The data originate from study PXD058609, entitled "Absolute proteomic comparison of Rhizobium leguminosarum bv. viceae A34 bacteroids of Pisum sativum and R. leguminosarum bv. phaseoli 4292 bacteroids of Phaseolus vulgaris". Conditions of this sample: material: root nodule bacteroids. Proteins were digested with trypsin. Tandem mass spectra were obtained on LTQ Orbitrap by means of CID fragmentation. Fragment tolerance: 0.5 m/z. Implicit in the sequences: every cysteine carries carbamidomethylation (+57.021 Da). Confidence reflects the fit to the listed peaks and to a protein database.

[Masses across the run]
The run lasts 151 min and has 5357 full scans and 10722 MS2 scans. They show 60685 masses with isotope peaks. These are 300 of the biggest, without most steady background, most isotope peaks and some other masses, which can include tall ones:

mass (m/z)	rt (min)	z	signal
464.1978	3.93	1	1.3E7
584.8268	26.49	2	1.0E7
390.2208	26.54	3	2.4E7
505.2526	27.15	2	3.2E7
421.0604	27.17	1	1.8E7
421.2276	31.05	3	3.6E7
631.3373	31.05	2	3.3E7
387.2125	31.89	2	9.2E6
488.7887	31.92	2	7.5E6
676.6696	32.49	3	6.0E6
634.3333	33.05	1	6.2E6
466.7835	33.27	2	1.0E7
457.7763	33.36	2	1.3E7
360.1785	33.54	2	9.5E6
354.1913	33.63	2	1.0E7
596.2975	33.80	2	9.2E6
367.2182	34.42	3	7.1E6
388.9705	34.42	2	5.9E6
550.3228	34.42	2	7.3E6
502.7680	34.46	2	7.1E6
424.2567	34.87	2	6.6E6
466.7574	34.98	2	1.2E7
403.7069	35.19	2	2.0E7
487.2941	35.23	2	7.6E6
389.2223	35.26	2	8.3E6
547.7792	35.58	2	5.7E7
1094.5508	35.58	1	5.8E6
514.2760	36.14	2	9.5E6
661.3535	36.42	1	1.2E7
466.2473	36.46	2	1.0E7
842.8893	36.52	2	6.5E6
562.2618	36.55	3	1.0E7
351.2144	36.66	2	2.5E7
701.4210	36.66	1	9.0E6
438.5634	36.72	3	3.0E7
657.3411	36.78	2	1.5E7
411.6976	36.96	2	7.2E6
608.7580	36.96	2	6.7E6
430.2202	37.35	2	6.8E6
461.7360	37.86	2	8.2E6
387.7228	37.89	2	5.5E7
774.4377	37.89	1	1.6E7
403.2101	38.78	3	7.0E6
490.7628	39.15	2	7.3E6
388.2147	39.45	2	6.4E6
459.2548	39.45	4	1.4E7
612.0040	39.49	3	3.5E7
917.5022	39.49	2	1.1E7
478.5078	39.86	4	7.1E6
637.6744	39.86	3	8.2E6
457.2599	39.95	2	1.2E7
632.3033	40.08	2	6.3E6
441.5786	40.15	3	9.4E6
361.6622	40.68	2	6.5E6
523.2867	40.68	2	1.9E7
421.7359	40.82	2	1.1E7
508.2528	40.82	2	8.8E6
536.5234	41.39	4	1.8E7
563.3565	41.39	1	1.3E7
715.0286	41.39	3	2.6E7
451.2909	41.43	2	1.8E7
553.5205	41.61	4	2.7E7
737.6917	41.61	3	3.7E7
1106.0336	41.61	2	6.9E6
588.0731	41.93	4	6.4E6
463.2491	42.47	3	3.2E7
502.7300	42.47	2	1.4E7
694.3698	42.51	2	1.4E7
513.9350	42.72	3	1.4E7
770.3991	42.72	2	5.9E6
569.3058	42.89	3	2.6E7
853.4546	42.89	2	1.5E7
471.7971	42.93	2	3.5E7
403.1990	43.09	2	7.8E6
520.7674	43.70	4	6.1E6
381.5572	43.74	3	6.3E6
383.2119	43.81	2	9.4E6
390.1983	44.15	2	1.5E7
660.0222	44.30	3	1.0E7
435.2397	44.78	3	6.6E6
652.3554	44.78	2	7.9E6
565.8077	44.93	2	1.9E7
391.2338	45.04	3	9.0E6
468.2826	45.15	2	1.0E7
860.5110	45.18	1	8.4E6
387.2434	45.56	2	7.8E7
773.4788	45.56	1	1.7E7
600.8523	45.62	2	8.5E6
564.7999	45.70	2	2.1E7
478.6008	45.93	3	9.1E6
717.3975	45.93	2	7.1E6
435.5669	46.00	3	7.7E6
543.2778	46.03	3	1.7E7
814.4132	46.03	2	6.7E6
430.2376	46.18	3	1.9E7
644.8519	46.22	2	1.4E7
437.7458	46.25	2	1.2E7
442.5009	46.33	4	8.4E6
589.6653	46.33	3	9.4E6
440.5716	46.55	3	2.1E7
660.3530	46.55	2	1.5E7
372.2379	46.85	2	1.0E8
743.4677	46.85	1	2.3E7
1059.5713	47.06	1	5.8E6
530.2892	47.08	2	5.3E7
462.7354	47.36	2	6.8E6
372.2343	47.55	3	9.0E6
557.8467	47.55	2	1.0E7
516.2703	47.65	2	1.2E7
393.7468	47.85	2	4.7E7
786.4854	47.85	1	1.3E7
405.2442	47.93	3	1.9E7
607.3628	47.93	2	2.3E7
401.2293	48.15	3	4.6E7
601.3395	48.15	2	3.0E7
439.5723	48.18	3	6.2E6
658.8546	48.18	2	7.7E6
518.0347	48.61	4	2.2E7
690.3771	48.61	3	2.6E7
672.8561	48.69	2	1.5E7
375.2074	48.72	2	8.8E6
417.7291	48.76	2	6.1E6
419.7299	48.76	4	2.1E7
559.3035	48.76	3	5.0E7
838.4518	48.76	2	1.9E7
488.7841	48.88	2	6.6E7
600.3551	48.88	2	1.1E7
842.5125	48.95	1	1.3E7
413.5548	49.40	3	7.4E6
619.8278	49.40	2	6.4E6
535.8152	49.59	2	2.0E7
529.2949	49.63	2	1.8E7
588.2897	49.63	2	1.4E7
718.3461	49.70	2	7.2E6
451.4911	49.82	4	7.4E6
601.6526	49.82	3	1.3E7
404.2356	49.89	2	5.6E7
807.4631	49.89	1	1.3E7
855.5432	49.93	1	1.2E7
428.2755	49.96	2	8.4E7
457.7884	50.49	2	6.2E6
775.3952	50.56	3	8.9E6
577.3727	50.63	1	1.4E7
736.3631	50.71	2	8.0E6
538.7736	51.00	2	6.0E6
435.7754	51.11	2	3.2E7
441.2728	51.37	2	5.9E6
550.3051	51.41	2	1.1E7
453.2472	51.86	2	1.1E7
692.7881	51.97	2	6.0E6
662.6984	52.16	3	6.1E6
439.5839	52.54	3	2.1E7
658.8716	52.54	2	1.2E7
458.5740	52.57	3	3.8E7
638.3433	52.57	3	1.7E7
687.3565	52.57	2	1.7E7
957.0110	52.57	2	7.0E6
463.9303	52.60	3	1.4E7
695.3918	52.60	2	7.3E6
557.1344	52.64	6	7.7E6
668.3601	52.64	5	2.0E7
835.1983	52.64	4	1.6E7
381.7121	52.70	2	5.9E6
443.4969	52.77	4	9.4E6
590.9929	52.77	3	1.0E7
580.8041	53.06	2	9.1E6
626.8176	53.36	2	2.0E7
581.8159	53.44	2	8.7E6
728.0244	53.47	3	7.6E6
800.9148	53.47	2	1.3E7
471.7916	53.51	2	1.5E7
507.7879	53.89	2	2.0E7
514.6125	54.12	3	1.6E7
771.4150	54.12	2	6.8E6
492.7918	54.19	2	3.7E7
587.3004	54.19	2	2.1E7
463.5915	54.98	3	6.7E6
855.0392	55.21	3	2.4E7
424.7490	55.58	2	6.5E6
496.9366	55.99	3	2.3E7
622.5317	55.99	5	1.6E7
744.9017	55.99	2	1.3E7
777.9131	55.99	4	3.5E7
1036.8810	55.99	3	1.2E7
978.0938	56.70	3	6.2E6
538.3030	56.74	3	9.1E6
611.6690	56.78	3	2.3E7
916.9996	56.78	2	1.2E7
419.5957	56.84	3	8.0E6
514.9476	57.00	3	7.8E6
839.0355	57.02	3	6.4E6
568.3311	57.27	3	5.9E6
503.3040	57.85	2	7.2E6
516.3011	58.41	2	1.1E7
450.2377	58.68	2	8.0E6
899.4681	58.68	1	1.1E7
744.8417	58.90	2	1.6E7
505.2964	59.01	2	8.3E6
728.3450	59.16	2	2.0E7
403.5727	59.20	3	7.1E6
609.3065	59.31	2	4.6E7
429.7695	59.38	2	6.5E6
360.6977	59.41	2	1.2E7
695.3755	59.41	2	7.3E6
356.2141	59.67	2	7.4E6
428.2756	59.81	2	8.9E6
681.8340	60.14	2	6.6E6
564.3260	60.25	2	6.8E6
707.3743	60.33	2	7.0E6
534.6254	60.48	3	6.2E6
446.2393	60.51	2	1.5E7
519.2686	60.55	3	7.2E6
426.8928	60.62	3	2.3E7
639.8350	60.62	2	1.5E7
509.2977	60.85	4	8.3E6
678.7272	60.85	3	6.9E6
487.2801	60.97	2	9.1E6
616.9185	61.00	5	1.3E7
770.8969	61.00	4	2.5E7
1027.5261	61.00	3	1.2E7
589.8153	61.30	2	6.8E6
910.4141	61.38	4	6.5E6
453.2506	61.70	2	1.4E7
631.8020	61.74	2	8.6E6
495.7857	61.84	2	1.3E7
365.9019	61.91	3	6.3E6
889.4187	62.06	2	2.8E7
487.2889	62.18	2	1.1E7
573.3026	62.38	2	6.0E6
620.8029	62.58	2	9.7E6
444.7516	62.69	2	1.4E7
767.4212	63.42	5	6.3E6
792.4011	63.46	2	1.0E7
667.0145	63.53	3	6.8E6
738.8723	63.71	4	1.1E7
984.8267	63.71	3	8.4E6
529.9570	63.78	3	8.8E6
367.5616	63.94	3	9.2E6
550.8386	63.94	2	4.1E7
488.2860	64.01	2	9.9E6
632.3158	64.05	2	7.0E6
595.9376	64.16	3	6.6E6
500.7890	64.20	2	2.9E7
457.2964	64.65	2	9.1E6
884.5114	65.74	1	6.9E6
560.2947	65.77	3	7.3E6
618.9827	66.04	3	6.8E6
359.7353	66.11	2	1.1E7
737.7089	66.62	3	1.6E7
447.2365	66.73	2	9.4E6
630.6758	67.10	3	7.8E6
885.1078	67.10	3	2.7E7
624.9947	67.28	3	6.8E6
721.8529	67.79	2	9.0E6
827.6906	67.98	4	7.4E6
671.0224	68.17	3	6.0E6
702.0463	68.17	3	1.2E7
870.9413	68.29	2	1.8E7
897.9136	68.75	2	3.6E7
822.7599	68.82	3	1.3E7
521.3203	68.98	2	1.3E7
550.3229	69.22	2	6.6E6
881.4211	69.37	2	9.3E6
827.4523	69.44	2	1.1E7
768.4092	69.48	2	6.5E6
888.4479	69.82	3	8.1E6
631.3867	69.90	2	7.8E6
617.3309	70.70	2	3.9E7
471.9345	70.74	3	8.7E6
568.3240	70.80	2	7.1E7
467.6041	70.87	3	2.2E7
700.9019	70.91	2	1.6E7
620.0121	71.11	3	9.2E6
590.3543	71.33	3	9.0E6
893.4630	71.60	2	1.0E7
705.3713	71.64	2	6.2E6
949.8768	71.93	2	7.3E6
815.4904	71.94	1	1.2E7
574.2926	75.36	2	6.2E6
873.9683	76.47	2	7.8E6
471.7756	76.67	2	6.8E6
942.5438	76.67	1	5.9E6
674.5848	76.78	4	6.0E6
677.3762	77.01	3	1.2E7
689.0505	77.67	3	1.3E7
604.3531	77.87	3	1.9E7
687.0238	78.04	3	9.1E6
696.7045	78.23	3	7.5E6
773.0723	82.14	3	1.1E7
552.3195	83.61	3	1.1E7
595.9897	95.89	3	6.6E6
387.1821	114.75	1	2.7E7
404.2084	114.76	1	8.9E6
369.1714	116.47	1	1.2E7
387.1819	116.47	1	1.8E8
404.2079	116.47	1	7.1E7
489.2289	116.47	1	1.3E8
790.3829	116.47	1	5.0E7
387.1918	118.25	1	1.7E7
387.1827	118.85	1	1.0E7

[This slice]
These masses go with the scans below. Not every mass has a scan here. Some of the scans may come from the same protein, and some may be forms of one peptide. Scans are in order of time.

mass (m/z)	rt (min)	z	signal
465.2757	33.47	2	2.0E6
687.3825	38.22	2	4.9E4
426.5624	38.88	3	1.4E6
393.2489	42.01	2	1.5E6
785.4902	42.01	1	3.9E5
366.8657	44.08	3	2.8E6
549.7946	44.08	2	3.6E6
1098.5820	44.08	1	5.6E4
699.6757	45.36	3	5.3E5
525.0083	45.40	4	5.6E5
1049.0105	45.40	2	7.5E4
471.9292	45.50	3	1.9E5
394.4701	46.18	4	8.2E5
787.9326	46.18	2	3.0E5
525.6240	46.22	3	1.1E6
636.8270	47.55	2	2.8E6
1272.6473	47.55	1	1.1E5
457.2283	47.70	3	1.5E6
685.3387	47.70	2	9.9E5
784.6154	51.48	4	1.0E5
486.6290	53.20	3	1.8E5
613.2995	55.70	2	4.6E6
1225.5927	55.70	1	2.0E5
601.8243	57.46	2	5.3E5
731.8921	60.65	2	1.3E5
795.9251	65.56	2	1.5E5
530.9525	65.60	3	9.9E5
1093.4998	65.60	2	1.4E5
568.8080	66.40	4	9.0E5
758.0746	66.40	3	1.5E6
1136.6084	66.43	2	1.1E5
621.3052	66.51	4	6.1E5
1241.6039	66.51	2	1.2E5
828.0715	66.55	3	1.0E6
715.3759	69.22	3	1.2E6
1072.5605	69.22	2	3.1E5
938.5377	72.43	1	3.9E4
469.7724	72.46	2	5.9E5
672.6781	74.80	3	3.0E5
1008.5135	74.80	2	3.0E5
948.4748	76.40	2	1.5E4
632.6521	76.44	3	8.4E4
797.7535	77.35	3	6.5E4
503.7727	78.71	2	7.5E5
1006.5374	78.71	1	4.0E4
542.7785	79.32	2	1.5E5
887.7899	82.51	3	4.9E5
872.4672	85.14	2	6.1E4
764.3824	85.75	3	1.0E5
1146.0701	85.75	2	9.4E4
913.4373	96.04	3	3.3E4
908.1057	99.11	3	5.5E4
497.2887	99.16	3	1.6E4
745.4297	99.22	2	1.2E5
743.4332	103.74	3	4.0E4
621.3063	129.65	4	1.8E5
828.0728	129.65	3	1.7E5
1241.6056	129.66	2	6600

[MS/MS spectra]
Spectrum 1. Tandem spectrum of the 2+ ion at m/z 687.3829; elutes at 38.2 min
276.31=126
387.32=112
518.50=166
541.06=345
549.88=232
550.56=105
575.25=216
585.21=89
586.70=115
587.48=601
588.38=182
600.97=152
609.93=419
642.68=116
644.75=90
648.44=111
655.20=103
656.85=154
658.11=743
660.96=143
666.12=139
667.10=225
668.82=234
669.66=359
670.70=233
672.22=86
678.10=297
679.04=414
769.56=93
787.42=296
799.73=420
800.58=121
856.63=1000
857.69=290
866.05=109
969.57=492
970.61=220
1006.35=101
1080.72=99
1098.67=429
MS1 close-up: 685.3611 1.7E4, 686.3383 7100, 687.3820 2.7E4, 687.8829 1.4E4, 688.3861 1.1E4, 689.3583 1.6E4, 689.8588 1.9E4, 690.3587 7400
Annotation: 587.48 y6+, 799.73 y8+, 856.63 y9+, 969.57 y10+, 1098.67 y11+, 549.88 y11++, 276.31 b2+, 518.50 b4+, 575.25 b5+, 787.42 b7+, 1080.72 y11-H2O+, 387.32 b3-H2O+, 769.56 b7-H2O+, 588.38 y6+ M+1, 800.58 y8+ M+1, 857.69 y9+ M+1, 970.61 y10+ M+1
Candidate: FKELGPDAKGGVR
Conf.: 99%

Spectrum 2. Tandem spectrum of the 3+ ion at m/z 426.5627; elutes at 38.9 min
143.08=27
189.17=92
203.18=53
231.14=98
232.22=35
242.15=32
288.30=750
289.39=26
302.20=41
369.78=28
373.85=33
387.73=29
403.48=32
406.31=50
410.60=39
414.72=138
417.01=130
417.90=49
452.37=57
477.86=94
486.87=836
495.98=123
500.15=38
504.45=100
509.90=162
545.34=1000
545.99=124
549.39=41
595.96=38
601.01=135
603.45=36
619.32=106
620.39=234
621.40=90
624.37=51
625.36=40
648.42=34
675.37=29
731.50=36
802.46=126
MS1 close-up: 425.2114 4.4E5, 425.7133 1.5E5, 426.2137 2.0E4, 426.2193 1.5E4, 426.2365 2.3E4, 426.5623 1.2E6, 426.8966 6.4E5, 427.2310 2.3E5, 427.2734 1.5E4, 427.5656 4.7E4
Annotation: none made
Candidate: unknown

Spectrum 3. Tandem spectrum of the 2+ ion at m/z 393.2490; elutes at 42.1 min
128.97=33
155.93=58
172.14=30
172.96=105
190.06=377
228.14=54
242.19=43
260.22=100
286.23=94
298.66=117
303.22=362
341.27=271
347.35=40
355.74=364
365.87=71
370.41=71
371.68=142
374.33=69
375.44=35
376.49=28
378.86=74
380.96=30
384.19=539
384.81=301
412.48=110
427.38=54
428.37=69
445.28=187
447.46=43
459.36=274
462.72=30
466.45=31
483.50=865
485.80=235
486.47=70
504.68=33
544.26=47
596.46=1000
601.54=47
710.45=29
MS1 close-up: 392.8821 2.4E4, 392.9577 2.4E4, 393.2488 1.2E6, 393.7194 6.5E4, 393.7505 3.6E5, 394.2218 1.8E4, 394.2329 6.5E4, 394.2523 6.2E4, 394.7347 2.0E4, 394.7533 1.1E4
Annotation: 190.06 y2+, 303.22 y3+, 374.33 y4+, 445.28 y5+, 544.26 y6+, 242.19 b2+, 341.27 b3+, 412.48 b4+, 483.50 b5+, 596.46 b6+, 298.66 b6++, 710.45 b7+, 355.74 b7++, 172.14 y2-H2O+, 286.23 y3-NH3+, 466.45 b5-NH3+, 384.19 parent-H2O++
Candidate: KIVAAING
Conf.: 99%

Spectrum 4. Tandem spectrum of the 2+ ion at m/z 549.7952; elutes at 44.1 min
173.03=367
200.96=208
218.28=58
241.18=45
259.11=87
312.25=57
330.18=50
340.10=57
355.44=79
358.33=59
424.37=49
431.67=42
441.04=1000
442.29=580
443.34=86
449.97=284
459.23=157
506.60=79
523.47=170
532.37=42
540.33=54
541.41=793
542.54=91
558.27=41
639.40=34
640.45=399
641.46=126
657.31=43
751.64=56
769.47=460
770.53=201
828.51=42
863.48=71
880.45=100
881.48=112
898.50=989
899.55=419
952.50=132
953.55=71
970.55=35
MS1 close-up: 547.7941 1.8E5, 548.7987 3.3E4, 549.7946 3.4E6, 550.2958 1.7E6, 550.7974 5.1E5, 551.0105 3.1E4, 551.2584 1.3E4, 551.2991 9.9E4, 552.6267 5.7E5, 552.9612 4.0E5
Annotation: 218.28 y2+, 355.44 y3+, 442.29 y4+, 640.45 y6+, 769.47 y7+, 898.50 y8+, 449.97 y8++, 330.18 b3+, 459.23 b4+, 558.27 b5+, 657.31 b6+, 881.48 b8+, 952.50 b9+, 424.37 y4-H2O+, 880.45 y8-H2O+, 312.25 b3-H2O+, 540.33 b5-H2O+, 639.40 b6-H2O+, 863.48 b8-H2O+, 173.03 a2+, 443.34 y4+ M+1, 641.46 y6+ M+1, 770.53 y7+ M+1, 899.55 y8+ M+1, 953.55 b9+ M+1
Candidate: SIEEVVSHAK
Conf.: 99%

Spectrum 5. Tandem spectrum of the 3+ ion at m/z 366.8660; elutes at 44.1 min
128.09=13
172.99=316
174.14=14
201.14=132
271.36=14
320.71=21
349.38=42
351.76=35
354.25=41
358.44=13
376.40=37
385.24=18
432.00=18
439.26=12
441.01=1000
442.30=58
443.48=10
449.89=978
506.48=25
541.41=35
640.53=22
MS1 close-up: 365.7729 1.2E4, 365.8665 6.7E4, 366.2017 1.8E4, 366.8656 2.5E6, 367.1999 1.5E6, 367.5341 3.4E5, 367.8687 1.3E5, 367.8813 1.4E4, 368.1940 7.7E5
The same neutral mass as scan 4, at another charge and at about the same time. The peaks in common include that scan's y4+, y6+ and y8++.
Annotation: 442.30 y4+, 541.41 y5+, 640.53 y6+, 449.89 y8++, 506.48 y9++, 201.14 b2+, 376.40 y7-H2O++, 172.99 a2+, 441.01 b8++ or y8-H2O++, 443.48 y4+ M+1
Candidate: SIEEVVSHAK
Conf.: 99%

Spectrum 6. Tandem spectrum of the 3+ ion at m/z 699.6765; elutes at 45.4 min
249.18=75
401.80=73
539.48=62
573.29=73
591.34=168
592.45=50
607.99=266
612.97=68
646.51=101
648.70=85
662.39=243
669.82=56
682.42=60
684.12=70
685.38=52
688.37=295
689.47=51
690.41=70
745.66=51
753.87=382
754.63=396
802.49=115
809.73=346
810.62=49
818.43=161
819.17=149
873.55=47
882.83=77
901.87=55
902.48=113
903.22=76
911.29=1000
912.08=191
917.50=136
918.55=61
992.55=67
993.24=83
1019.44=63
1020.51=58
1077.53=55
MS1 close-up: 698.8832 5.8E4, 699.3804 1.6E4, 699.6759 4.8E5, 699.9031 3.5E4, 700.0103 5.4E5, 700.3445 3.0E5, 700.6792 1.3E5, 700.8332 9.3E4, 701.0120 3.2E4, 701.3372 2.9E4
Annotation: 646.51 y7+, 802.49 y9+, 401.80 y9++, 917.50 y10+, 1077.53 y11+, 539.48 y11++, 612.97 y12++, 669.82 y13++, 753.87 y15++, 818.43 y16++, 662.39 y19+++, 591.34 b5+, 688.37 b6+, 873.55 b8+, 648.70 b11++, 754.63 b14++, 819.17 b16++, 685.38 y8-H2O+, 573.29 b5-H2O+, 249.18 a2+, 607.99 y18+++ or b18+++, 911.29 y18++ or b18++, 592.45 b5+ M+1, 689.47 b6+ M+1, 918.55 y10+ M+1
Candidate: LYGKEPANFCDVGGGAGKEK
Conf.: 99%

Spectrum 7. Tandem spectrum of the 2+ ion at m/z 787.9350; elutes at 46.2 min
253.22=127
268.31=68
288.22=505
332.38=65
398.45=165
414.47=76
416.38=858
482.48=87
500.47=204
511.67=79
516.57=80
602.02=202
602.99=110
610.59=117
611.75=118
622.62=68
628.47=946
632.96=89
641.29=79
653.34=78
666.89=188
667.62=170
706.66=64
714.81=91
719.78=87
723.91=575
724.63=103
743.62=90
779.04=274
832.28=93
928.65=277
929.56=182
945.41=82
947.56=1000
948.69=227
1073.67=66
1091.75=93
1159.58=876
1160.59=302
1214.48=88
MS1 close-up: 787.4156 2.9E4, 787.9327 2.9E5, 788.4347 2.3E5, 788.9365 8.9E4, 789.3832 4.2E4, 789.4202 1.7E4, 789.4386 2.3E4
Annotation: 416.38 y3+, 628.47 y5+, 743.62 y6+, 928.65 y8+, 1091.75 y9+, 666.89 y11++, 947.56 b8+, 1159.58 b10+, 398.45 y3-H2O+, 1073.67 y9-H2O+, 610.59 y10++ or y5-H2O+, 779.04 parent-H2O++, 948.69 b8+ M+1, 1160.59 b10+ M+1
Candidate: IELQYGKDPDIRK
Conf.: 99%

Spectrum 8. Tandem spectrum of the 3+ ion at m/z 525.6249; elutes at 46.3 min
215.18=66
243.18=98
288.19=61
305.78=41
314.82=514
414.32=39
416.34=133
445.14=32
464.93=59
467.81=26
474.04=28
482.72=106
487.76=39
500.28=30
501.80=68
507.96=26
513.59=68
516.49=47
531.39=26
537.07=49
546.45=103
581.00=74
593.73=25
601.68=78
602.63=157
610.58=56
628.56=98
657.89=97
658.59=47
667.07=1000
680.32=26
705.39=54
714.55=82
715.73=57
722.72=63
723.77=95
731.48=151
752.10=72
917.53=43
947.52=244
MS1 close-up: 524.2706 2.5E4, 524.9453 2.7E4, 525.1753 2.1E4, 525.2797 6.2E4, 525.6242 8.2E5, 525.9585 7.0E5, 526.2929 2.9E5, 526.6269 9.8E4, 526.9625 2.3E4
The same neutral mass as scan 7, in a different charge state and at about the same time. Shared peaks include scan 7's b8+, y3+ and y11++.
Annotation: 416.34 y3+, 531.39 y4+, 314.82 y5++, 464.93 y8++, 546.45 y9++, 667.07 y11++, 731.48 y12++, 243.18 b2+, 947.52 b8+, 657.89 y11-H2O++, 215.18 a2+, 628.56 y5+ or b11-NH3++
Candidate: IELQYGKDPDIRK
Conf.: 99%

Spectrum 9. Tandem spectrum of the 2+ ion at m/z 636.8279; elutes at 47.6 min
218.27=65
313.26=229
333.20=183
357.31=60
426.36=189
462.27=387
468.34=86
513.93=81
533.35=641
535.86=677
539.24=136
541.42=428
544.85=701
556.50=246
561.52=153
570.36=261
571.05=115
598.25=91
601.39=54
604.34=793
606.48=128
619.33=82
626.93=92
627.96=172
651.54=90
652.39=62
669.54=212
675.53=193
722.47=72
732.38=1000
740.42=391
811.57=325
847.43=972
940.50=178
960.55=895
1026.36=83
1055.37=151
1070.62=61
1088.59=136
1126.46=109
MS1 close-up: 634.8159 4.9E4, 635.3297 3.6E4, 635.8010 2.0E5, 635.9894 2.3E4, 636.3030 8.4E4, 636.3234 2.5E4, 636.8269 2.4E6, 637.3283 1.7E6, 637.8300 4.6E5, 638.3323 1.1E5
Annotation: 218.27 y2+, 333.20 y3+, 462.27 y4+, 533.35 y5+, 604.34 y6+, 675.53 y7+, 732.38 y8+, 847.43 y9+, 960.55 y10+, 1088.59 y11+, 544.85 y11++, 601.39 y12++, 313.26 b3+, 426.36 b4+, 541.42 b5+, 598.25 b6+, 669.54 b7+, 740.42 b8+, 811.57 b9+, 940.50 b10+, 1126.46 b12+, 1070.62 y11-H2O+, 722.47 b8-H2O+, 570.36 a6+, 627.96 parent-H2O++
Candidate: ALQLDGAAAEDAK
Conf.: 99%

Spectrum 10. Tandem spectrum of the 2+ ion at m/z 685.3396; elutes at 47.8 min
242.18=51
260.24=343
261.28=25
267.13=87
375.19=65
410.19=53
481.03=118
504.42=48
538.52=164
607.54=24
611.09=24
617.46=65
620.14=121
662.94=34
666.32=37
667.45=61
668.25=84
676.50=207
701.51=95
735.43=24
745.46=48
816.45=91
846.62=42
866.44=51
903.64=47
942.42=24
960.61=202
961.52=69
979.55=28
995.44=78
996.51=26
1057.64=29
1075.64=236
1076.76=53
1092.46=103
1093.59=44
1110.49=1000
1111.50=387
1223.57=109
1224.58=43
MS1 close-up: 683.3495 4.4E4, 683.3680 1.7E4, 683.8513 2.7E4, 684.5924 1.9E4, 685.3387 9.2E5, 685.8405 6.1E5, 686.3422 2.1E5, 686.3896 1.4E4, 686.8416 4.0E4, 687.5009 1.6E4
Annotation: 260.24 y2+, 375.19 y3+, 504.42 y4+, 617.46 y5+, 745.46 y6+, 846.62 y7+, 903.64 y8+, 960.61 y9+, 481.03 y9++, 1075.64 y10+, 538.52 y10++, 620.14 y11++, 410.19 b3+, 866.44 b8+, 995.44 b9+, 1110.49 b10+, 1223.57 b11+, 242.18 y2-H2O+, 1057.64 y10-H2O+, 735.43 b7-H2O+, 1092.46 b10-H2O+, 267.13 a2+, 676.50 parent-H2O++, 961.52 y9+ M+1, 996.51 b9+ M+1, 1076.76 y10+ M+1, 1111.50 b10+ M+1, 1224.58 b11+ M+1
Candidate: MYDGGTKIEDLK
Conf.: 99%

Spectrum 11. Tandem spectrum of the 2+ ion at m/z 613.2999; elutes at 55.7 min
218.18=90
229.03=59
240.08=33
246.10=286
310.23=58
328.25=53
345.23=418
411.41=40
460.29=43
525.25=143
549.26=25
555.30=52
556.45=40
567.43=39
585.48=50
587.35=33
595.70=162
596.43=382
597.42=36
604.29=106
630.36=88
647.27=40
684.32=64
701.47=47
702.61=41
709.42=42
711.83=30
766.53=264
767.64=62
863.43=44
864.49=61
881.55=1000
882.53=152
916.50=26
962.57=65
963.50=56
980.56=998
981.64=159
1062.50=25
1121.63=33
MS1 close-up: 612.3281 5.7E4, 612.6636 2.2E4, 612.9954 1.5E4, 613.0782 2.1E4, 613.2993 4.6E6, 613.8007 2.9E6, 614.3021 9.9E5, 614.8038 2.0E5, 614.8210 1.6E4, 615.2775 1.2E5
Annotation: 310.23 y2+, 411.41 y3+, 525.25 y4+, 596.43 y5+, 709.42 y6+, 766.53 y7+, 881.55 y8+, 980.56 y9+, 246.10 b2+, 345.23 b3+, 460.29 b4+, 630.36 b6+, 701.47 b7+, 916.50 b9+, 863.43 y8-H2O+, 864.49 y8-NH3+, 962.57 y9-H2O+, 229.03 b2-NH3+, 328.25 b3-NH3+, 684.32 b7-NH3+, 1062.50 b10-NH3+, 218.18 a2+, 604.29 parent-H2O++, 597.42 y5+ M+1, 767.64 y7+ M+1, 882.53 y8+ M+1, 981.64 y9+ M+1
Candidate: NMVDGLANTYK
Conf.: 99%

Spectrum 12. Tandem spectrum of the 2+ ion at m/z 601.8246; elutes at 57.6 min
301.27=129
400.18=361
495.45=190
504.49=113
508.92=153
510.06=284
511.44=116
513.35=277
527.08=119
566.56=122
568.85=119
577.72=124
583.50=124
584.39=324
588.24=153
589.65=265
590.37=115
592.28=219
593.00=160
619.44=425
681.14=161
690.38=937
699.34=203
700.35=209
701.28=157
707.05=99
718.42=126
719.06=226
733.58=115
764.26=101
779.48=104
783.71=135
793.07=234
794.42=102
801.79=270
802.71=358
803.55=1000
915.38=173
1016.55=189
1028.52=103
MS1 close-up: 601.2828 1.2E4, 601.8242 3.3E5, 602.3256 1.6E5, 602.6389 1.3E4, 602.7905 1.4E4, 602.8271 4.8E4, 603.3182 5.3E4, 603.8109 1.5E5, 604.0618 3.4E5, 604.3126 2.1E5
Annotation: 504.49 y4+, 619.44 y5+, 690.38 y6+, 803.55 y7+, 1016.55 y9+, 508.92 y9++, 301.27 b3+, 400.18 b4+, 513.35 b5+, 584.39 b6+, 699.34 b7+, 915.38 b9+, 1028.52 b10+, 495.45 b5-H2O+, 593.00 parent-H2O++
Candidate: SVNVLADSEIR
Conf.: 99%

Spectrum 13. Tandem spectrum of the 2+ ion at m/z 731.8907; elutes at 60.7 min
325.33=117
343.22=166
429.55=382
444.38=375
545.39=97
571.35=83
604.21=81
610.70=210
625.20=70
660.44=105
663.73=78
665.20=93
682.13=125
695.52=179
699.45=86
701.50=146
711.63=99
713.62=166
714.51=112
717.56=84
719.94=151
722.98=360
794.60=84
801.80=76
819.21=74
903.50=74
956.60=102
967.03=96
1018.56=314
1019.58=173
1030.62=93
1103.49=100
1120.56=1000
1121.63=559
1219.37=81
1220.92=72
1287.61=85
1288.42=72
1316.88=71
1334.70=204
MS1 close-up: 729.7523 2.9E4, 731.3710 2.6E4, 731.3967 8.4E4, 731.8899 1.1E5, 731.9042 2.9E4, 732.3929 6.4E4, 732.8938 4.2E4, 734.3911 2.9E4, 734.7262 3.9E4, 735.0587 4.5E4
Annotation: 794.60 y8+, 1120.56 y12+, 610.70 y13++, 1334.70 y14+, 343.22 b3+, 429.55 b9++, 1103.49 y12-NH3+, 325.33 b3-H2O+, 722.98 parent-H2O++, 1121.63 y12+ M+1
Candidate: KDVPGTAMGFAGLAK
Conf.: 99%

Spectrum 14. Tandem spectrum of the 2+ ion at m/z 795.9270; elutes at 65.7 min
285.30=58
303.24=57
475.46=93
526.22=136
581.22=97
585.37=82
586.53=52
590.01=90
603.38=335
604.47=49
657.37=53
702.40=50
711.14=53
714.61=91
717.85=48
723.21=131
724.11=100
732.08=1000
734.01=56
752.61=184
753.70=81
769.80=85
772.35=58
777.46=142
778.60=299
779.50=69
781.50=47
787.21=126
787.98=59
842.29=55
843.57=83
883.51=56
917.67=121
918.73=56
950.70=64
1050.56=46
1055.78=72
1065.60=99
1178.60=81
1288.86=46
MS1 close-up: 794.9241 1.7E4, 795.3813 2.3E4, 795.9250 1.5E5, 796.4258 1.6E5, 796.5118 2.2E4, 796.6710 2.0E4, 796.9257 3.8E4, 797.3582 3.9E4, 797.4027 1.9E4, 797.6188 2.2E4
Annotation: 303.24 y2+, 603.38 y5+, 917.67 y7+, 1178.60 y9+, 590.01 y9++, 711.14 y11++, 1288.86 b11+, 723.21 b12++, 285.30 y2-H2O+, 585.37 y5-H2O+, 657.37 b6-NH3+, 842.29 b7-H2O+, 843.57 b7-NH3+, 787.21 parent-H2O++, 604.47 y5+ M+1, 918.73 y7+ M+1
Candidate: GILENFWKGNERK
Conf.: 99%

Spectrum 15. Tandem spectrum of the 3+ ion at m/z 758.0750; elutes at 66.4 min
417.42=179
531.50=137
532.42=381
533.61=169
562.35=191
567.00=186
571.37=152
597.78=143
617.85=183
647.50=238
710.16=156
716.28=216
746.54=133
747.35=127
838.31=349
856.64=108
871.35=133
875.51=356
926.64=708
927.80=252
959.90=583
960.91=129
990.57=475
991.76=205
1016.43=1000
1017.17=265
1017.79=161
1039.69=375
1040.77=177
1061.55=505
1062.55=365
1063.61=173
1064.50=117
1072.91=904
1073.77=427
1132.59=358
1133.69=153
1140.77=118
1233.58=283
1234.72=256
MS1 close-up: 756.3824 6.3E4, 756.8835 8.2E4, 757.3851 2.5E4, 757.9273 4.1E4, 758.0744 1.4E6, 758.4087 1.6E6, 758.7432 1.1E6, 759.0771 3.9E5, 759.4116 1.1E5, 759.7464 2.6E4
Annotation: 417.42 y4+, 532.42 y5+, 647.50 y6+, 875.51 y8+, 990.57 y9+, 1061.55 y10+, 531.50 y10++, 1132.59 y11+, 567.00 y11++, 1233.58 y12+, 838.31 y17++, 959.90 y19++, 1016.43 y20++, 1072.91 y21++, 926.64 b9+, 1039.69 b10+, 1140.77 b11+, 871.35 b17++, 533.61 y5+ M+1, 927.80 b9+ M+1, 991.76 y9+ M+1, 1040.77 b10+ M+1, 1062.55 y10+ M+1, 1133.69 y11+ M+1, 1234.72 y12+ M+1
Candidate: KILNESGLAITAADDLDDAAKK
Conf.: 99%

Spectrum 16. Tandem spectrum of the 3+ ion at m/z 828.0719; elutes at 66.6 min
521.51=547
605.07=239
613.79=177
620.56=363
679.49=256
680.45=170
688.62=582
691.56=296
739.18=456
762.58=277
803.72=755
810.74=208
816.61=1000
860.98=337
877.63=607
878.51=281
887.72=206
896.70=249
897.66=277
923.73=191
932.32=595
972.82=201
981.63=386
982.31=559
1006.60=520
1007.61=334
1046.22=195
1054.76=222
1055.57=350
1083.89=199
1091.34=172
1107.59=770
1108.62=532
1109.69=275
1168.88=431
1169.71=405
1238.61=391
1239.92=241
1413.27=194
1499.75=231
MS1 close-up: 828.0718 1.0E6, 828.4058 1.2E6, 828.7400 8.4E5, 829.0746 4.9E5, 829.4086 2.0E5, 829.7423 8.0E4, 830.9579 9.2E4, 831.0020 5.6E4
Annotation: 521.51 y5+, 620.56 y6+, 691.56 y7+, 762.58 y8+, 877.63 y9+, 1006.60 y10+, 1107.59 y11+, 1238.61 y12+, 1499.75 y15+, 688.62 b13++, 739.18 b14++, 803.72 b15++, 860.98 b16++, 896.70 b17++, 932.32 b18++, 981.63 b19++, 1083.89 b21++, 1168.88 b23++, 679.49 b13-H2O++, 887.72 b17-H2O++, 972.82 b19-H2O++, 1046.22 b20-H2O++, 878.51 y9+ M+1, 1007.61 y10+ M+1, 1108.62 y11+ M+1
Candidate: HFKEPSSAVSSSMTEDAAVFGGLK
Conf.: 99%

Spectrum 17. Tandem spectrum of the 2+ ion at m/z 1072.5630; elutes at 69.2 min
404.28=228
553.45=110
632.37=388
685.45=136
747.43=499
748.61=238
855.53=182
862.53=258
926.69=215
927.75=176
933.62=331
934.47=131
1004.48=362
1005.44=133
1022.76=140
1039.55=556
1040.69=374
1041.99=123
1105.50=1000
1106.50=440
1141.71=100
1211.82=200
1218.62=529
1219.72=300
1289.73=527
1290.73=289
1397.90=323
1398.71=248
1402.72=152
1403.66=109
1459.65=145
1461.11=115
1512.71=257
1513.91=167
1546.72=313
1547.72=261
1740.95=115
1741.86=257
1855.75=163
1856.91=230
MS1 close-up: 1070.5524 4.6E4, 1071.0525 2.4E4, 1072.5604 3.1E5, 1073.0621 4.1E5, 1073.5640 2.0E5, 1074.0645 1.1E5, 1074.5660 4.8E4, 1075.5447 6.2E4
Relative to scan 15, this peptide measures about 128.09 Da lighter. Recurring here: scan 15's b9+ and b10+. Moved by the same mass: scan 15's y5+ to 404.28 (y4+ here), y8+ to 747.43 (y7+ here), y9+ to 862.53 (y8+ here), y10+ to 933.62 (y9+ here), y11+ to 1004.48 (y10+ here).
Annotation: 404.28 y4+, 632.37 y6+, 747.43 y7+, 862.53 y8+, 933.62 y9+, 1004.48 y10+, 1105.50 y11+, 553.45 y11++, 1218.62 y12+, 1289.73 y13+, 1402.72 y14+, 1459.65 y15+, 1546.72 y16+, 685.45 b6+, 855.53 b8+, 926.69 b9+, 1039.55 b10+, 1211.82 b12+, 1397.90 b14+, 1512.71 b15+, 1740.95 b17+, 1855.75 b18+, 1022.76 b10-NH3+, 748.61 y7+ M+1, 934.47 y9+ M+1, 1005.44 y10+ M+1, 1040.69 b10+ M+1, 1106.50 y11+ M+1, 1219.72 y12+ M+1, 1290.73 y13+ M+1, 1398.71 b14+ M+1, 1403.66 y14+ M+1, 1513.91 b15+ M+1, 1547.72 y16+ M+1, 1856.91 b18+ M+1
Candidate: KILNESGLAITAADDLDDAAK
Conf.: 99%

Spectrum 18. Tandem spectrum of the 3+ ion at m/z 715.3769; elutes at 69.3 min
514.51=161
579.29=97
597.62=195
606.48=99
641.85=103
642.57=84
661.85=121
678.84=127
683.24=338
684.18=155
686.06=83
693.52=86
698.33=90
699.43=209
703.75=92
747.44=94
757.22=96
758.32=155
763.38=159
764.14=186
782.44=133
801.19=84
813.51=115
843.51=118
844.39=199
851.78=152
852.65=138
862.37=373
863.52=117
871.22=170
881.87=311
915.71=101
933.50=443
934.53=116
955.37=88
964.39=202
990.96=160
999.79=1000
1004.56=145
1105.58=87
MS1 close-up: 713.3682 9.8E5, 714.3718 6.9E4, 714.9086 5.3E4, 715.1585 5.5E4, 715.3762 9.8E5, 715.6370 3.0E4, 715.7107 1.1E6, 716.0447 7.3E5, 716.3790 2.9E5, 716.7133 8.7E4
Same neutral mass as scan 17, at another charge and at about the same time. Shared peaks include scan 17's y7+, y8+, y9+, y10+ and y11+.
Annotation: 747.44 y7+, 862.37 y8+, 933.50 y9+, 1004.56 y10+, 1105.58 y11+, 606.48 b12++, 641.85 b13++, 699.43 b14++, 757.22 b15++, 813.51 b16++, 871.22 b17++, 964.39 b19++, 999.79 b20++, 844.39 y8-H2O+, 863.52 y8+ M+1, 934.53 y9+ M+1
Candidate: KILNESGLAITAADDLDDAAK
Conf.: 99%

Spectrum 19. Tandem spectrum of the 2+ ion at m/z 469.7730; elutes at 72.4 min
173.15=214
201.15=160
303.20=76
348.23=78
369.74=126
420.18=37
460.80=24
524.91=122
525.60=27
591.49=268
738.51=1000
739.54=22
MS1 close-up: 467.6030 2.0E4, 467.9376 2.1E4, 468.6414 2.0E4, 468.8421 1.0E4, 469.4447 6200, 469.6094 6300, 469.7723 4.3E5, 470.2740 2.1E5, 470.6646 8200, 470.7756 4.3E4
Annotation: 591.49 y5+, 738.51 y6+, 369.74 y6++, 201.15 b2+, 348.23 b3+, 173.15 a2+, 460.80 parent-H2O++, 739.54 y6+ M+1
Candidate: SLFPALYK
Conf.: 90%

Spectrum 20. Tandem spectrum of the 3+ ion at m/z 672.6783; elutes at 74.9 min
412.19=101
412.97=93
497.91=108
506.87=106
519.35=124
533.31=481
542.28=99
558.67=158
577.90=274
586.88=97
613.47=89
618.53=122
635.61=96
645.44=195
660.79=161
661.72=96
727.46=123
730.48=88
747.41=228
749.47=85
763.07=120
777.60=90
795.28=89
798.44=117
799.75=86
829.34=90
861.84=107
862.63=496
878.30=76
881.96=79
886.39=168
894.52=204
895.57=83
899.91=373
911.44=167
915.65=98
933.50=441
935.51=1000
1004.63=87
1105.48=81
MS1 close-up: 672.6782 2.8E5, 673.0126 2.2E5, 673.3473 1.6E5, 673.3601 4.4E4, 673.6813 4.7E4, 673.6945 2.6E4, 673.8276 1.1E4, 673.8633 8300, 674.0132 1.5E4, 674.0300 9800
Against scan 18, the neutral mass is about 128.10 Da lighter. Shared peaks include that scan's y7+, y8+, y9+, y10+ and y11+. Shifted by that mass, divided by the ion's charge: scan 18's b12++ to 542.28 (b11++ here), b13++ to 577.90 (b12++ here), b14++ to 635.61 (b13++ here), b16++ to 749.47 (b15++ here), b19++ to 899.91 (b18++ here).
Annotation: 519.35 y5+, 747.41 y7+, 862.63 y8+, 933.50 y9+, 1004.63 y10+, 1105.48 y11+, 645.44 y13++, 730.48 y15++, 727.46 b7+, 798.44 b8+, 911.44 b9+, 506.87 b10++, 542.28 b11++, 577.90 b12++, 635.61 b13++, 749.47 b15++, 899.91 b18++, 935.51 b19++, 894.52 b9-NH3+, 497.91 b10-H2O++, 533.31 b11-H2O++
Candidate: ILNESGLAITAADDLDDAAK
Conf.: 99%

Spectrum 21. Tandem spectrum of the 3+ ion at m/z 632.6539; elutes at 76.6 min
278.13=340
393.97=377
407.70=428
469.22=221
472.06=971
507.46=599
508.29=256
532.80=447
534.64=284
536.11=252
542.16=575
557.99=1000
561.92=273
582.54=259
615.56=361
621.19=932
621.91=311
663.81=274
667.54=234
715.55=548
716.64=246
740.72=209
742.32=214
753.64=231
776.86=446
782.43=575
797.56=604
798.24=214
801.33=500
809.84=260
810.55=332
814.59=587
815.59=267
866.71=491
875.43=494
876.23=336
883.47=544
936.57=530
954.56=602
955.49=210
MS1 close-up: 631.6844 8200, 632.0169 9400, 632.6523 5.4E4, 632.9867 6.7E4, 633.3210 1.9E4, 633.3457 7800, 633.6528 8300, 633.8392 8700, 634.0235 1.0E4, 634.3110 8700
Annotation: 278.13 y2+, 667.54 y5+, 782.43 y6+, 883.47 y7+, 954.56 y8+, 542.16 y9++, 715.55 b6+, 814.59 b7+, 407.70 b7++, 472.06 b8++, 507.46 b9++, 557.99 b10++, 615.56 b11++, 753.64 b13++, 809.84 b14++, 582.54 y10-H2O++, 875.43 b15++ or y15++, 716.64 b6+ M+1, 815.59 b7+ M+1, 955.49 y8+ M+1
Candidate: FHYPLGVQATDEFLMK
Conf.: 99%

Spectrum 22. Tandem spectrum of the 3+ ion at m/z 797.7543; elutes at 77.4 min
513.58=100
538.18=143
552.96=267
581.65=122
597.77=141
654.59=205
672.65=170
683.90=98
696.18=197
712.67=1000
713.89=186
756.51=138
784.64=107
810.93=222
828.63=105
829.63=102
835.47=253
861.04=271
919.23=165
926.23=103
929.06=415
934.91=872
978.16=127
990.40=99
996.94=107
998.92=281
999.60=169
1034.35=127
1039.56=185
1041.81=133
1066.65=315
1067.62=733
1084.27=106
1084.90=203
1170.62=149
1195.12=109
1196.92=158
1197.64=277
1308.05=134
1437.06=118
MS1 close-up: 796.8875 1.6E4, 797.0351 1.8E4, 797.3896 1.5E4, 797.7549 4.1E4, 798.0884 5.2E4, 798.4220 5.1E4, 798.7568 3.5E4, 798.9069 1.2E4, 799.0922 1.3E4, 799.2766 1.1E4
Annotation: 538.18 y4+, 1066.65 y9+, 597.77 y10++, 861.04 y15++, 934.91 y16++, 998.92 y17++, 1067.62 y18++, 784.64 b7+, 1197.64 b11+, 828.63 b15++, 552.96 b15+++, 756.51 a7+, 654.59 y11++ or b12-H2O++
Candidate: SGIHEFIGNEIKTNDVVLFMK
Conf.: 99%

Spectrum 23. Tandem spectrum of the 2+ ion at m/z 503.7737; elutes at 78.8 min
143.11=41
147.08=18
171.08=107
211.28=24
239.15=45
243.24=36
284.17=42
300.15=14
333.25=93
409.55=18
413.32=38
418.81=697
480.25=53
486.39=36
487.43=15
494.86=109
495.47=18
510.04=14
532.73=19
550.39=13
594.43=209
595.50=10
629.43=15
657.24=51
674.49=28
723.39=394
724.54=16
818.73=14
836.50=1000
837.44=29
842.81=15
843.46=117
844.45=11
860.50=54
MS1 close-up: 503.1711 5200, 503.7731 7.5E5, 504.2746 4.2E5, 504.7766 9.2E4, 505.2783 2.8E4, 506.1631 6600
Against scan 14, this peptide measures about 584.31 Da lighter. Moved by the same mass, divided by the ion's charge: that scan's y7+ to 333.25 (y2+ here), y9+ to 594.43 (y4+ here), y11++ to 418.81 (y6++ here).
Annotation: 333.25 y2+, 480.25 y3+, 594.43 y4+, 723.39 y5+, 836.50 y6+, 418.81 y6++, 171.08 b2+, 284.17 b3+, 413.32 b4+, 674.49 b6+, 860.50 b7+, 657.24 b6-NH3+, 843.46 b7-NH3+, 143.11 a2+, 494.86 parent-H2O++, 595.50 y4+ M+1, 724.54 y5+ M+1, 837.44 y6+ M+1, 844.45 b7-NH3+ M+1
Candidate: GILENFWK
Conf.: 99%

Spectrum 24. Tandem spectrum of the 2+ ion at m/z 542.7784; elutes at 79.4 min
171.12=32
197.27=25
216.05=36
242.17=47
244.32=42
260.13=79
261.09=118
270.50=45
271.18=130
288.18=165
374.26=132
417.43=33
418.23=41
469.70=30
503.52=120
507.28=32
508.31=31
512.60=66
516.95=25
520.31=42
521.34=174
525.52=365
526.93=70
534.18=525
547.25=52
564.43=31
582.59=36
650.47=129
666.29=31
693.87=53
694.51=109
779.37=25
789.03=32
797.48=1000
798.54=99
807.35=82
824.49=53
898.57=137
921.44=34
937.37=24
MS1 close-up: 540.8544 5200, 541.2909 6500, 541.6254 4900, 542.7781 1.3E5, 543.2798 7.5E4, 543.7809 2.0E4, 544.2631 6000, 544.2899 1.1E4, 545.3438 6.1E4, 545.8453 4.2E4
Annotation: 374.26 y3+, 521.34 y4+, 650.47 y5+, 797.48 y6+, 898.57 y7+, 288.18 b2+, 564.43 b4+, 824.49 b6+, 779.37 y6-H2O+, 271.18 b2-NH3+, 418.23 b3-NH3+, 547.25 b4-NH3+, 921.44 b7-NH3+, 260.13 a2+, 261.09 y2+ or y4++, 534.18 parent-H2O++, 798.54 y6+ M+1
Candidate: WTFEFLNK
Conf.: 99%

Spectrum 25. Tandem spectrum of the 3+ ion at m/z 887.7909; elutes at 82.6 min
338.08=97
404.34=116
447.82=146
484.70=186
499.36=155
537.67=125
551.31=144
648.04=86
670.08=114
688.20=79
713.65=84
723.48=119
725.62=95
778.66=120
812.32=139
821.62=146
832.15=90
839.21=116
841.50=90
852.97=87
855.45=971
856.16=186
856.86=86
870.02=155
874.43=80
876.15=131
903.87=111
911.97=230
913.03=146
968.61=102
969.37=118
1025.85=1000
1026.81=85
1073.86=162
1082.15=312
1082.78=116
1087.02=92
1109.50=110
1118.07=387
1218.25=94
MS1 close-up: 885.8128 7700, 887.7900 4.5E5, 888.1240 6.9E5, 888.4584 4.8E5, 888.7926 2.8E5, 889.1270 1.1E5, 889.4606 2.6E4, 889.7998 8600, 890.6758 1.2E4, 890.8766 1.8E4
Annotation: 778.66 y13++, 855.45 y15++, 911.97 y16++, 968.61 y17++, 1025.85 y18++, 1082.15 y19++, 1118.07 y20++, 499.36 b5+, 713.65 b14++
Candidate: EVAQAINIIPGFDGFCVGNNRELK
Conf.: 90%

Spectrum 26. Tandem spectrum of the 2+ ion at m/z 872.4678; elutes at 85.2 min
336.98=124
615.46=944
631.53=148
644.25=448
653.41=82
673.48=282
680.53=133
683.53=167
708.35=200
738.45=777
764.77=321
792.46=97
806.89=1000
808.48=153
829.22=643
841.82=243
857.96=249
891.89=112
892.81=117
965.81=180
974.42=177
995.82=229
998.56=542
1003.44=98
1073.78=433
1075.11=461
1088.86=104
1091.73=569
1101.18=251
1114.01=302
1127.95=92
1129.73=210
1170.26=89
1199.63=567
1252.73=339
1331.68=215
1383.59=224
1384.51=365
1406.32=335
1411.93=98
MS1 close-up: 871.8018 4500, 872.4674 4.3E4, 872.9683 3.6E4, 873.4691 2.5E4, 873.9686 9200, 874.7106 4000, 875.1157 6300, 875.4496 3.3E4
Annotation: none made
Candidate: unknown

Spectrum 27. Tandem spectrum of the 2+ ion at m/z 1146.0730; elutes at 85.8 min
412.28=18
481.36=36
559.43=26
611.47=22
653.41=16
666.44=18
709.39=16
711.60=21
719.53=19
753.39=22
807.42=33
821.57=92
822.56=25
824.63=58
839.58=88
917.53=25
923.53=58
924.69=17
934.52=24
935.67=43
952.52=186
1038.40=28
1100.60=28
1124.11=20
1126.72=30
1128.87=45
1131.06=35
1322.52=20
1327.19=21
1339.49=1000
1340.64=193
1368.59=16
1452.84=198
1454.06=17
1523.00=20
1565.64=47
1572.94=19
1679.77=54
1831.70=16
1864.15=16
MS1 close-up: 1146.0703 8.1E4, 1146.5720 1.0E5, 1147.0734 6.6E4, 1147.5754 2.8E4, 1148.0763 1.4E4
Annotation: 559.43 y5+, 923.53 y8+, 1038.40 y9+, 1339.49 y12+, 1452.84 y13+, 1565.64 y14+, 1679.77 y15+, 839.58 b8+, 952.52 b9+, 481.36 b5-H2O+, 709.39 b7-NH3+, 821.57 b8-H2O+, 934.52 b9-H2O+, 935.67 b9-NH3+, 924.69 y8+ M+1, 1340.64 y12+ M+1
Candidate: EVAQAINIIPGFDGFCVGNNR
Conf.: 99%

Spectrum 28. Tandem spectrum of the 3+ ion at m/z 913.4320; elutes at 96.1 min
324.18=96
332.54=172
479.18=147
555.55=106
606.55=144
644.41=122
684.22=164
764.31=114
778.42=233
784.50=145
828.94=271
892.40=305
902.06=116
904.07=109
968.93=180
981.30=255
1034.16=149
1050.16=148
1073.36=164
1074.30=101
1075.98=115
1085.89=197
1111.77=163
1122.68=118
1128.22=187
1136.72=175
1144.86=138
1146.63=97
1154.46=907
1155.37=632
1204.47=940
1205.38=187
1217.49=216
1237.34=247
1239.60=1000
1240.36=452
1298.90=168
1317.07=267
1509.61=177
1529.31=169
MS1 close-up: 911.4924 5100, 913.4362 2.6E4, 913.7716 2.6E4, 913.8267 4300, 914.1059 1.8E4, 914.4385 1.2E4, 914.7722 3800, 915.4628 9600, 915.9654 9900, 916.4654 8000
Annotation: 778.42 y7+, 1154.46 y21++, 1239.60 y23++, 606.55 b11++, 981.30 b18++, 1298.90 y12-NH3+, 332.54 y3+ or b3+, 1204.47 y22++ or b22++
Candidate: M(ox)IAVSTTCMAEVIGDDLHGFIENAK
Conf.: 90%

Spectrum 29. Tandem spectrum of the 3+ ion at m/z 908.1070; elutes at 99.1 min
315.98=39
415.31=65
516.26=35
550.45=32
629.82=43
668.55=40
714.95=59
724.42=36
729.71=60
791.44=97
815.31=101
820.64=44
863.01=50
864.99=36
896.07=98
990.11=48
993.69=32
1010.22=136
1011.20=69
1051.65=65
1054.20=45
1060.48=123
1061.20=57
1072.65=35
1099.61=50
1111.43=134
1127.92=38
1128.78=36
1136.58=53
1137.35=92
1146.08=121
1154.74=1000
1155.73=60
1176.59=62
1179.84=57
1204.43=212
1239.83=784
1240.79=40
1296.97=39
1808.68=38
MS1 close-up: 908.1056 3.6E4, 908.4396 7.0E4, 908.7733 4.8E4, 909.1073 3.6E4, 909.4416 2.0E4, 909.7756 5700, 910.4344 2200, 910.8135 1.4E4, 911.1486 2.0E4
Annotation: 629.82 y11++, 714.95 y13++, 1010.22 y18++, 1060.48 y19++, 1111.43 y20++, 1154.74 y21++, 1204.43 y22++, 1239.83 y23++, 315.98 b3+, 415.31 b4+, 1051.65 y19-H2O++
Candidate: MIAVSTTCMAEVIGDDLHGFIENAK
Conf.: 90%

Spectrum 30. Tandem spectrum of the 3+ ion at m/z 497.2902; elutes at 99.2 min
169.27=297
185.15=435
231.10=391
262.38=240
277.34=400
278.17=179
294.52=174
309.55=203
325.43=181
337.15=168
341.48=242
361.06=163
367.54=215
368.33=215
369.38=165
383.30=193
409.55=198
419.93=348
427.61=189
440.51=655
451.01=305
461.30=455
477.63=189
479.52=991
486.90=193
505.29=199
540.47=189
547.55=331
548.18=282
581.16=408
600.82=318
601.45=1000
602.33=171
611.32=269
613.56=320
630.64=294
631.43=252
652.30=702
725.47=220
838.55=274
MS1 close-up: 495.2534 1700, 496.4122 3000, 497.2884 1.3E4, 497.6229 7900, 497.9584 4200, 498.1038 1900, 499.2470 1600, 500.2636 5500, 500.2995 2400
Annotation: 505.29 y5+, 652.30 y6+, 383.30 y7++, 440.51 y8++, 611.32 b6+, 725.47 b7+, 838.55 b8+, 419.93 b8++
Candidate: VEGILVNIFGGIMK
Conf.: 90%

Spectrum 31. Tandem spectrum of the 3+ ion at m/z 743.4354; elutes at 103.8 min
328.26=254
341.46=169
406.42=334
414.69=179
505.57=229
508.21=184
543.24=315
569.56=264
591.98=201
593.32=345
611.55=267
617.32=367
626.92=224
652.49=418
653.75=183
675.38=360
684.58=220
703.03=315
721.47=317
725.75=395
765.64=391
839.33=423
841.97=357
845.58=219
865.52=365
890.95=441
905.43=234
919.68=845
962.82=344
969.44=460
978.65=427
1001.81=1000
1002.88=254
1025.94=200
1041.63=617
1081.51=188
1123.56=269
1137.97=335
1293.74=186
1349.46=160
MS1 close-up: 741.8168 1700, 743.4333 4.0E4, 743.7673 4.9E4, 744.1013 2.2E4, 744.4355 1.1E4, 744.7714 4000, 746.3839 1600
Annotation: 505.57 y5+, 652.49 y6+, 765.64 y7+, 978.65 y9+, 1001.81 y19++, 328.26 b3+, 611.55 b6+, 1137.97 b11+, 569.56 b11++, 675.38 b13++, 890.95 b17++, 919.68 b18++, 1041.63 b20++
Candidate: IITADPKVEGILVNIFGGIMK
Conf.: 99%

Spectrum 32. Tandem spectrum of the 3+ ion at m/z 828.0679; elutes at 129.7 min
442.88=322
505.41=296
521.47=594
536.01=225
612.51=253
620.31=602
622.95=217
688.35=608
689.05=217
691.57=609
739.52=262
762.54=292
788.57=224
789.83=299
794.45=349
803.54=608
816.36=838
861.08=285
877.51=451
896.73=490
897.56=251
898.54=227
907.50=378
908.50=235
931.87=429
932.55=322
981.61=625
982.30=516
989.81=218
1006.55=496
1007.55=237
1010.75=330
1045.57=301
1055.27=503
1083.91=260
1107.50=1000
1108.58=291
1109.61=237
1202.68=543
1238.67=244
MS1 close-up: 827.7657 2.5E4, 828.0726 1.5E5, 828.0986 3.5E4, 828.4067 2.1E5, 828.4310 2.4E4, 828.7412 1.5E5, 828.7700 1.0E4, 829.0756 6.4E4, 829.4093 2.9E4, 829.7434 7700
The same precursor as scan 16, but 63 min later. Shared peaks include that scan's y5+, y6+, y7+, y8+, y9+, y10+, y11+ and y12+.
Annotation: 521.47 y5+, 620.31 y6+, 691.57 y7+, 762.54 y8+, 877.51 y9+, 1006.55 y10+, 1107.50 y11+, 1238.67 y12+, 442.88 b8++, 622.95 b12++, 688.35 b13++, 803.54 b15++, 861.08 b16++, 896.73 b17++, 931.87 b18++, 981.61 b19++, 1055.27 b20++, 1083.91 b21++, 536.01 b10++ or b15+++, 1007.55 y10+ M+1, 1108.58 y11+ M+1
Candidate: HFKEPSSAVSSSMTEDAAVFGGLK
Conf.: 90%

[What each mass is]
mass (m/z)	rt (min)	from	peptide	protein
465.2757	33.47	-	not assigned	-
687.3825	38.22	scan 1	FKELGPDAKGGVR	a variant or close relative of sucC
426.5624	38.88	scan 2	not assigned	-
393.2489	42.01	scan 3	KIVAAING	sucC
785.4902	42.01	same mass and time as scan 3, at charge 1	KIVAAING	sucC
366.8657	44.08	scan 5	SIEEVVSHAK	a variant or close relative of sucC
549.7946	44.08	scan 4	SIEEVVSHAK	a variant or close relative of sucC
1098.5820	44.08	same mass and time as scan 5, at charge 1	SIEEVVSHAK	a variant or close relative of sucC
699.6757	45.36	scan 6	LYGKEPANFCDVGGGAGKEK	sucC
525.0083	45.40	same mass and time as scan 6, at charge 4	LYGKEPANFCDVGGGAGKEK	sucC
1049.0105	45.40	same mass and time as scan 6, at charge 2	LYGKEPANFCDVGGGAGKEK	sucC
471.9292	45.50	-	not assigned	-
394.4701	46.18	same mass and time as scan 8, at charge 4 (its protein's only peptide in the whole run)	IELQYGKDPDIRK	DUF305 domain-containing protein (A0A154IE72) (rests on one peptide)
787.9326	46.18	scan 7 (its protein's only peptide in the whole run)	IELQYGKDPDIRK	DUF305 domain-containing protein (A0A154IE72) (rests on one peptide)
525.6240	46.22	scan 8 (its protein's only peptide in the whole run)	IELQYGKDPDIRK	DUF305 domain-containing protein (A0A154IE72) (rests on one peptide)
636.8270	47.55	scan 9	ALQLDGAAAEDAK	sucC
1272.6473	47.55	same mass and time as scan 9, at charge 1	ALQLDGAAAEDAK	sucC
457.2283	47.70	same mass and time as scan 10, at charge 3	MYDGGTKIEDLK	Nitrogenase molybdenum-iron protein beta chain (A0A7W9ZZT6)
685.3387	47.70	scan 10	MYDGGTKIEDLK	Nitrogenase molybdenum-iron protein beta chain (A0A7W9ZZT6)
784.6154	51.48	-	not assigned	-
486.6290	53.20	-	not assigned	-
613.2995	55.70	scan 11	NMVDGLANTYK	Nitrogenase molybdenum-iron protein beta chain (A0A7W9ZZT6)
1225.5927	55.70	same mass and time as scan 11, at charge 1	NMVDGLANTYK	Nitrogenase molybdenum-iron protein beta chain (A0A7W9ZZT6)
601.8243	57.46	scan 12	SVNVLADSEIR	Glutaredoxin (A0AAE2SX56)
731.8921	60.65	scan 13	KDVPGTAMGFAGLAK	Cytochrome c (A0A7W9ZUD5)
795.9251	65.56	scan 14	GILENFWKGNERK	Nitrogenase molybdenum-iron protein beta chain (A0A7W9ZZT6)
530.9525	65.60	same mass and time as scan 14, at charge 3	GILENFWKGNERK	Nitrogenase molybdenum-iron protein beta chain (A0A7W9ZZT6)
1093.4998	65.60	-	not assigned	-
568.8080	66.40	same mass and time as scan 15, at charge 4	KILNESGLAITAADDLDDAAKK	sucC
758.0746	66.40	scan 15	KILNESGLAITAADDLDDAAKK	sucC
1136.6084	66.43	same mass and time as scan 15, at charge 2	KILNESGLAITAADDLDDAAKK	sucC
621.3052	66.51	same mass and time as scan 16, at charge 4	HFKEPSSAVSSSMTEDAAVFGGLK	Nitrogenase molybdenum-iron protein beta chain (A0A7W9ZZT6)
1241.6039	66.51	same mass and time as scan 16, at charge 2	HFKEPSSAVSSSMTEDAAVFGGLK	Nitrogenase molybdenum-iron protein beta chain (A0A7W9ZZT6)
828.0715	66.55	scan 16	HFKEPSSAVSSSMTEDAAVFGGLK	Nitrogenase molybdenum-iron protein beta chain (A0A7W9ZZT6)
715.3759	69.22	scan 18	KILNESGLAITAADDLDDAAK	sucC
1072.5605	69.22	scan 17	KILNESGLAITAADDLDDAAK	sucC
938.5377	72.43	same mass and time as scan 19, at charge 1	SLFPALYK	sucC
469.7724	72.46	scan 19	SLFPALYK	sucC
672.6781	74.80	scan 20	ILNESGLAITAADDLDDAAK	sucC
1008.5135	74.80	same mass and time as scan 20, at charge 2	ILNESGLAITAADDLDDAAK	sucC
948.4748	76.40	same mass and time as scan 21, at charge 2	FHYPLGVQATDEFLMK	Nitrogenase molybdenum-iron protein beta chain (A0A7W9ZZT6)
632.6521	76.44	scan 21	FHYPLGVQATDEFLMK	Nitrogenase molybdenum-iron protein beta chain (A0A7W9ZZT6)
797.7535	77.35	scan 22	SGIHEFIGNEIKTNDVVLFMK	Glutaredoxin (A0AAE2SX56)
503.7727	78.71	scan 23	GILENFWK	Nitrogenase molybdenum-iron protein beta chain (A0A7W9ZZT6)
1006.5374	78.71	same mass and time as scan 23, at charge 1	GILENFWK	Nitrogenase molybdenum-iron protein beta chain (A0A7W9ZZT6)
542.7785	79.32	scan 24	WTFEFLNK	Cytochrome c (A0A7W9ZUD5)
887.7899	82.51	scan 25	EVAQAINIIPGFDGFCVGNNRELK	Nitrogenase molybdenum-iron protein beta chain (A0A7W9ZZT6)
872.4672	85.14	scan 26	not assigned	-
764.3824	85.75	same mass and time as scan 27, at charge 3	EVAQAINIIPGFDGFCVGNNR	Nitrogenase molybdenum-iron protein beta chain (A0A7W9ZZT6)
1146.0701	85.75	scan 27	EVAQAINIIPGFDGFCVGNNR	Nitrogenase molybdenum-iron protein beta chain (A0A7W9ZZT6)
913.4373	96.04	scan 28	M(ox)IAVSTTCMAEVIGDDLHGFIENAK	Nitrogenase molybdenum-iron protein beta chain (A0A7W9ZZT6)
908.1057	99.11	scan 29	MIAVSTTCMAEVIGDDLHGFIENAK	Nitrogenase molybdenum-iron protein beta chain (A0A7W9ZZT6)
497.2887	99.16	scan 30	VEGILVNIFGGIMK	sucC
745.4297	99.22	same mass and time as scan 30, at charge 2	VEGILVNIFGGIMK	sucC
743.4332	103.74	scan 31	IITADPKVEGILVNIFGGIMK	sucC
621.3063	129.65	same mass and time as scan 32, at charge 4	HFKEPSSAVSSSMTEDAAVFGGLK	Nitrogenase molybdenum-iron protein beta chain (A0A7W9ZZT6)
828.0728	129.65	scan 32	HFKEPSSAVSSSMTEDAAVFGGLK	Nitrogenase molybdenum-iron protein beta chain (A0A7W9ZZT6)
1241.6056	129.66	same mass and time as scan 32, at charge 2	HFKEPSSAVSSSMTEDAAVFGGLK	Nitrogenase molybdenum-iron protein beta chain (A0A7W9ZZT6)

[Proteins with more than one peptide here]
- Scans 1, 3, 4, 5, 6, 9, 15, 17, 18, 19, 20, 30 and 31: 11 peptides of Succinate--CoA ligase [ADP-forming] subunit beta (sucC, B5ZSR9) or of its close relatives.
- Scans 10, 11, 14, 16, 21, 23, 25, 27, 28, 29 and 32: 9 peptides of Nitrogenase molybdenum-iron protein beta chain (GGE66_006885, A0A7W9ZZT6). These scans cover residues 109-143, 149-173, 206-242, 272-283 and 316-331 of its 342 residues.
- Scans 12 and 22: 2 peptides of Glutaredoxin (GGE16_002199, A0AAE2SX56). These scans cover residues 2-22 and 49-59 of its 111 residues.
- Scans 13 and 24: 2 peptides of Cytochrome c (GGE66_002845, A0A7W9ZUD5). These scans cover residues 131-138 and 145-159 of its 188 residues.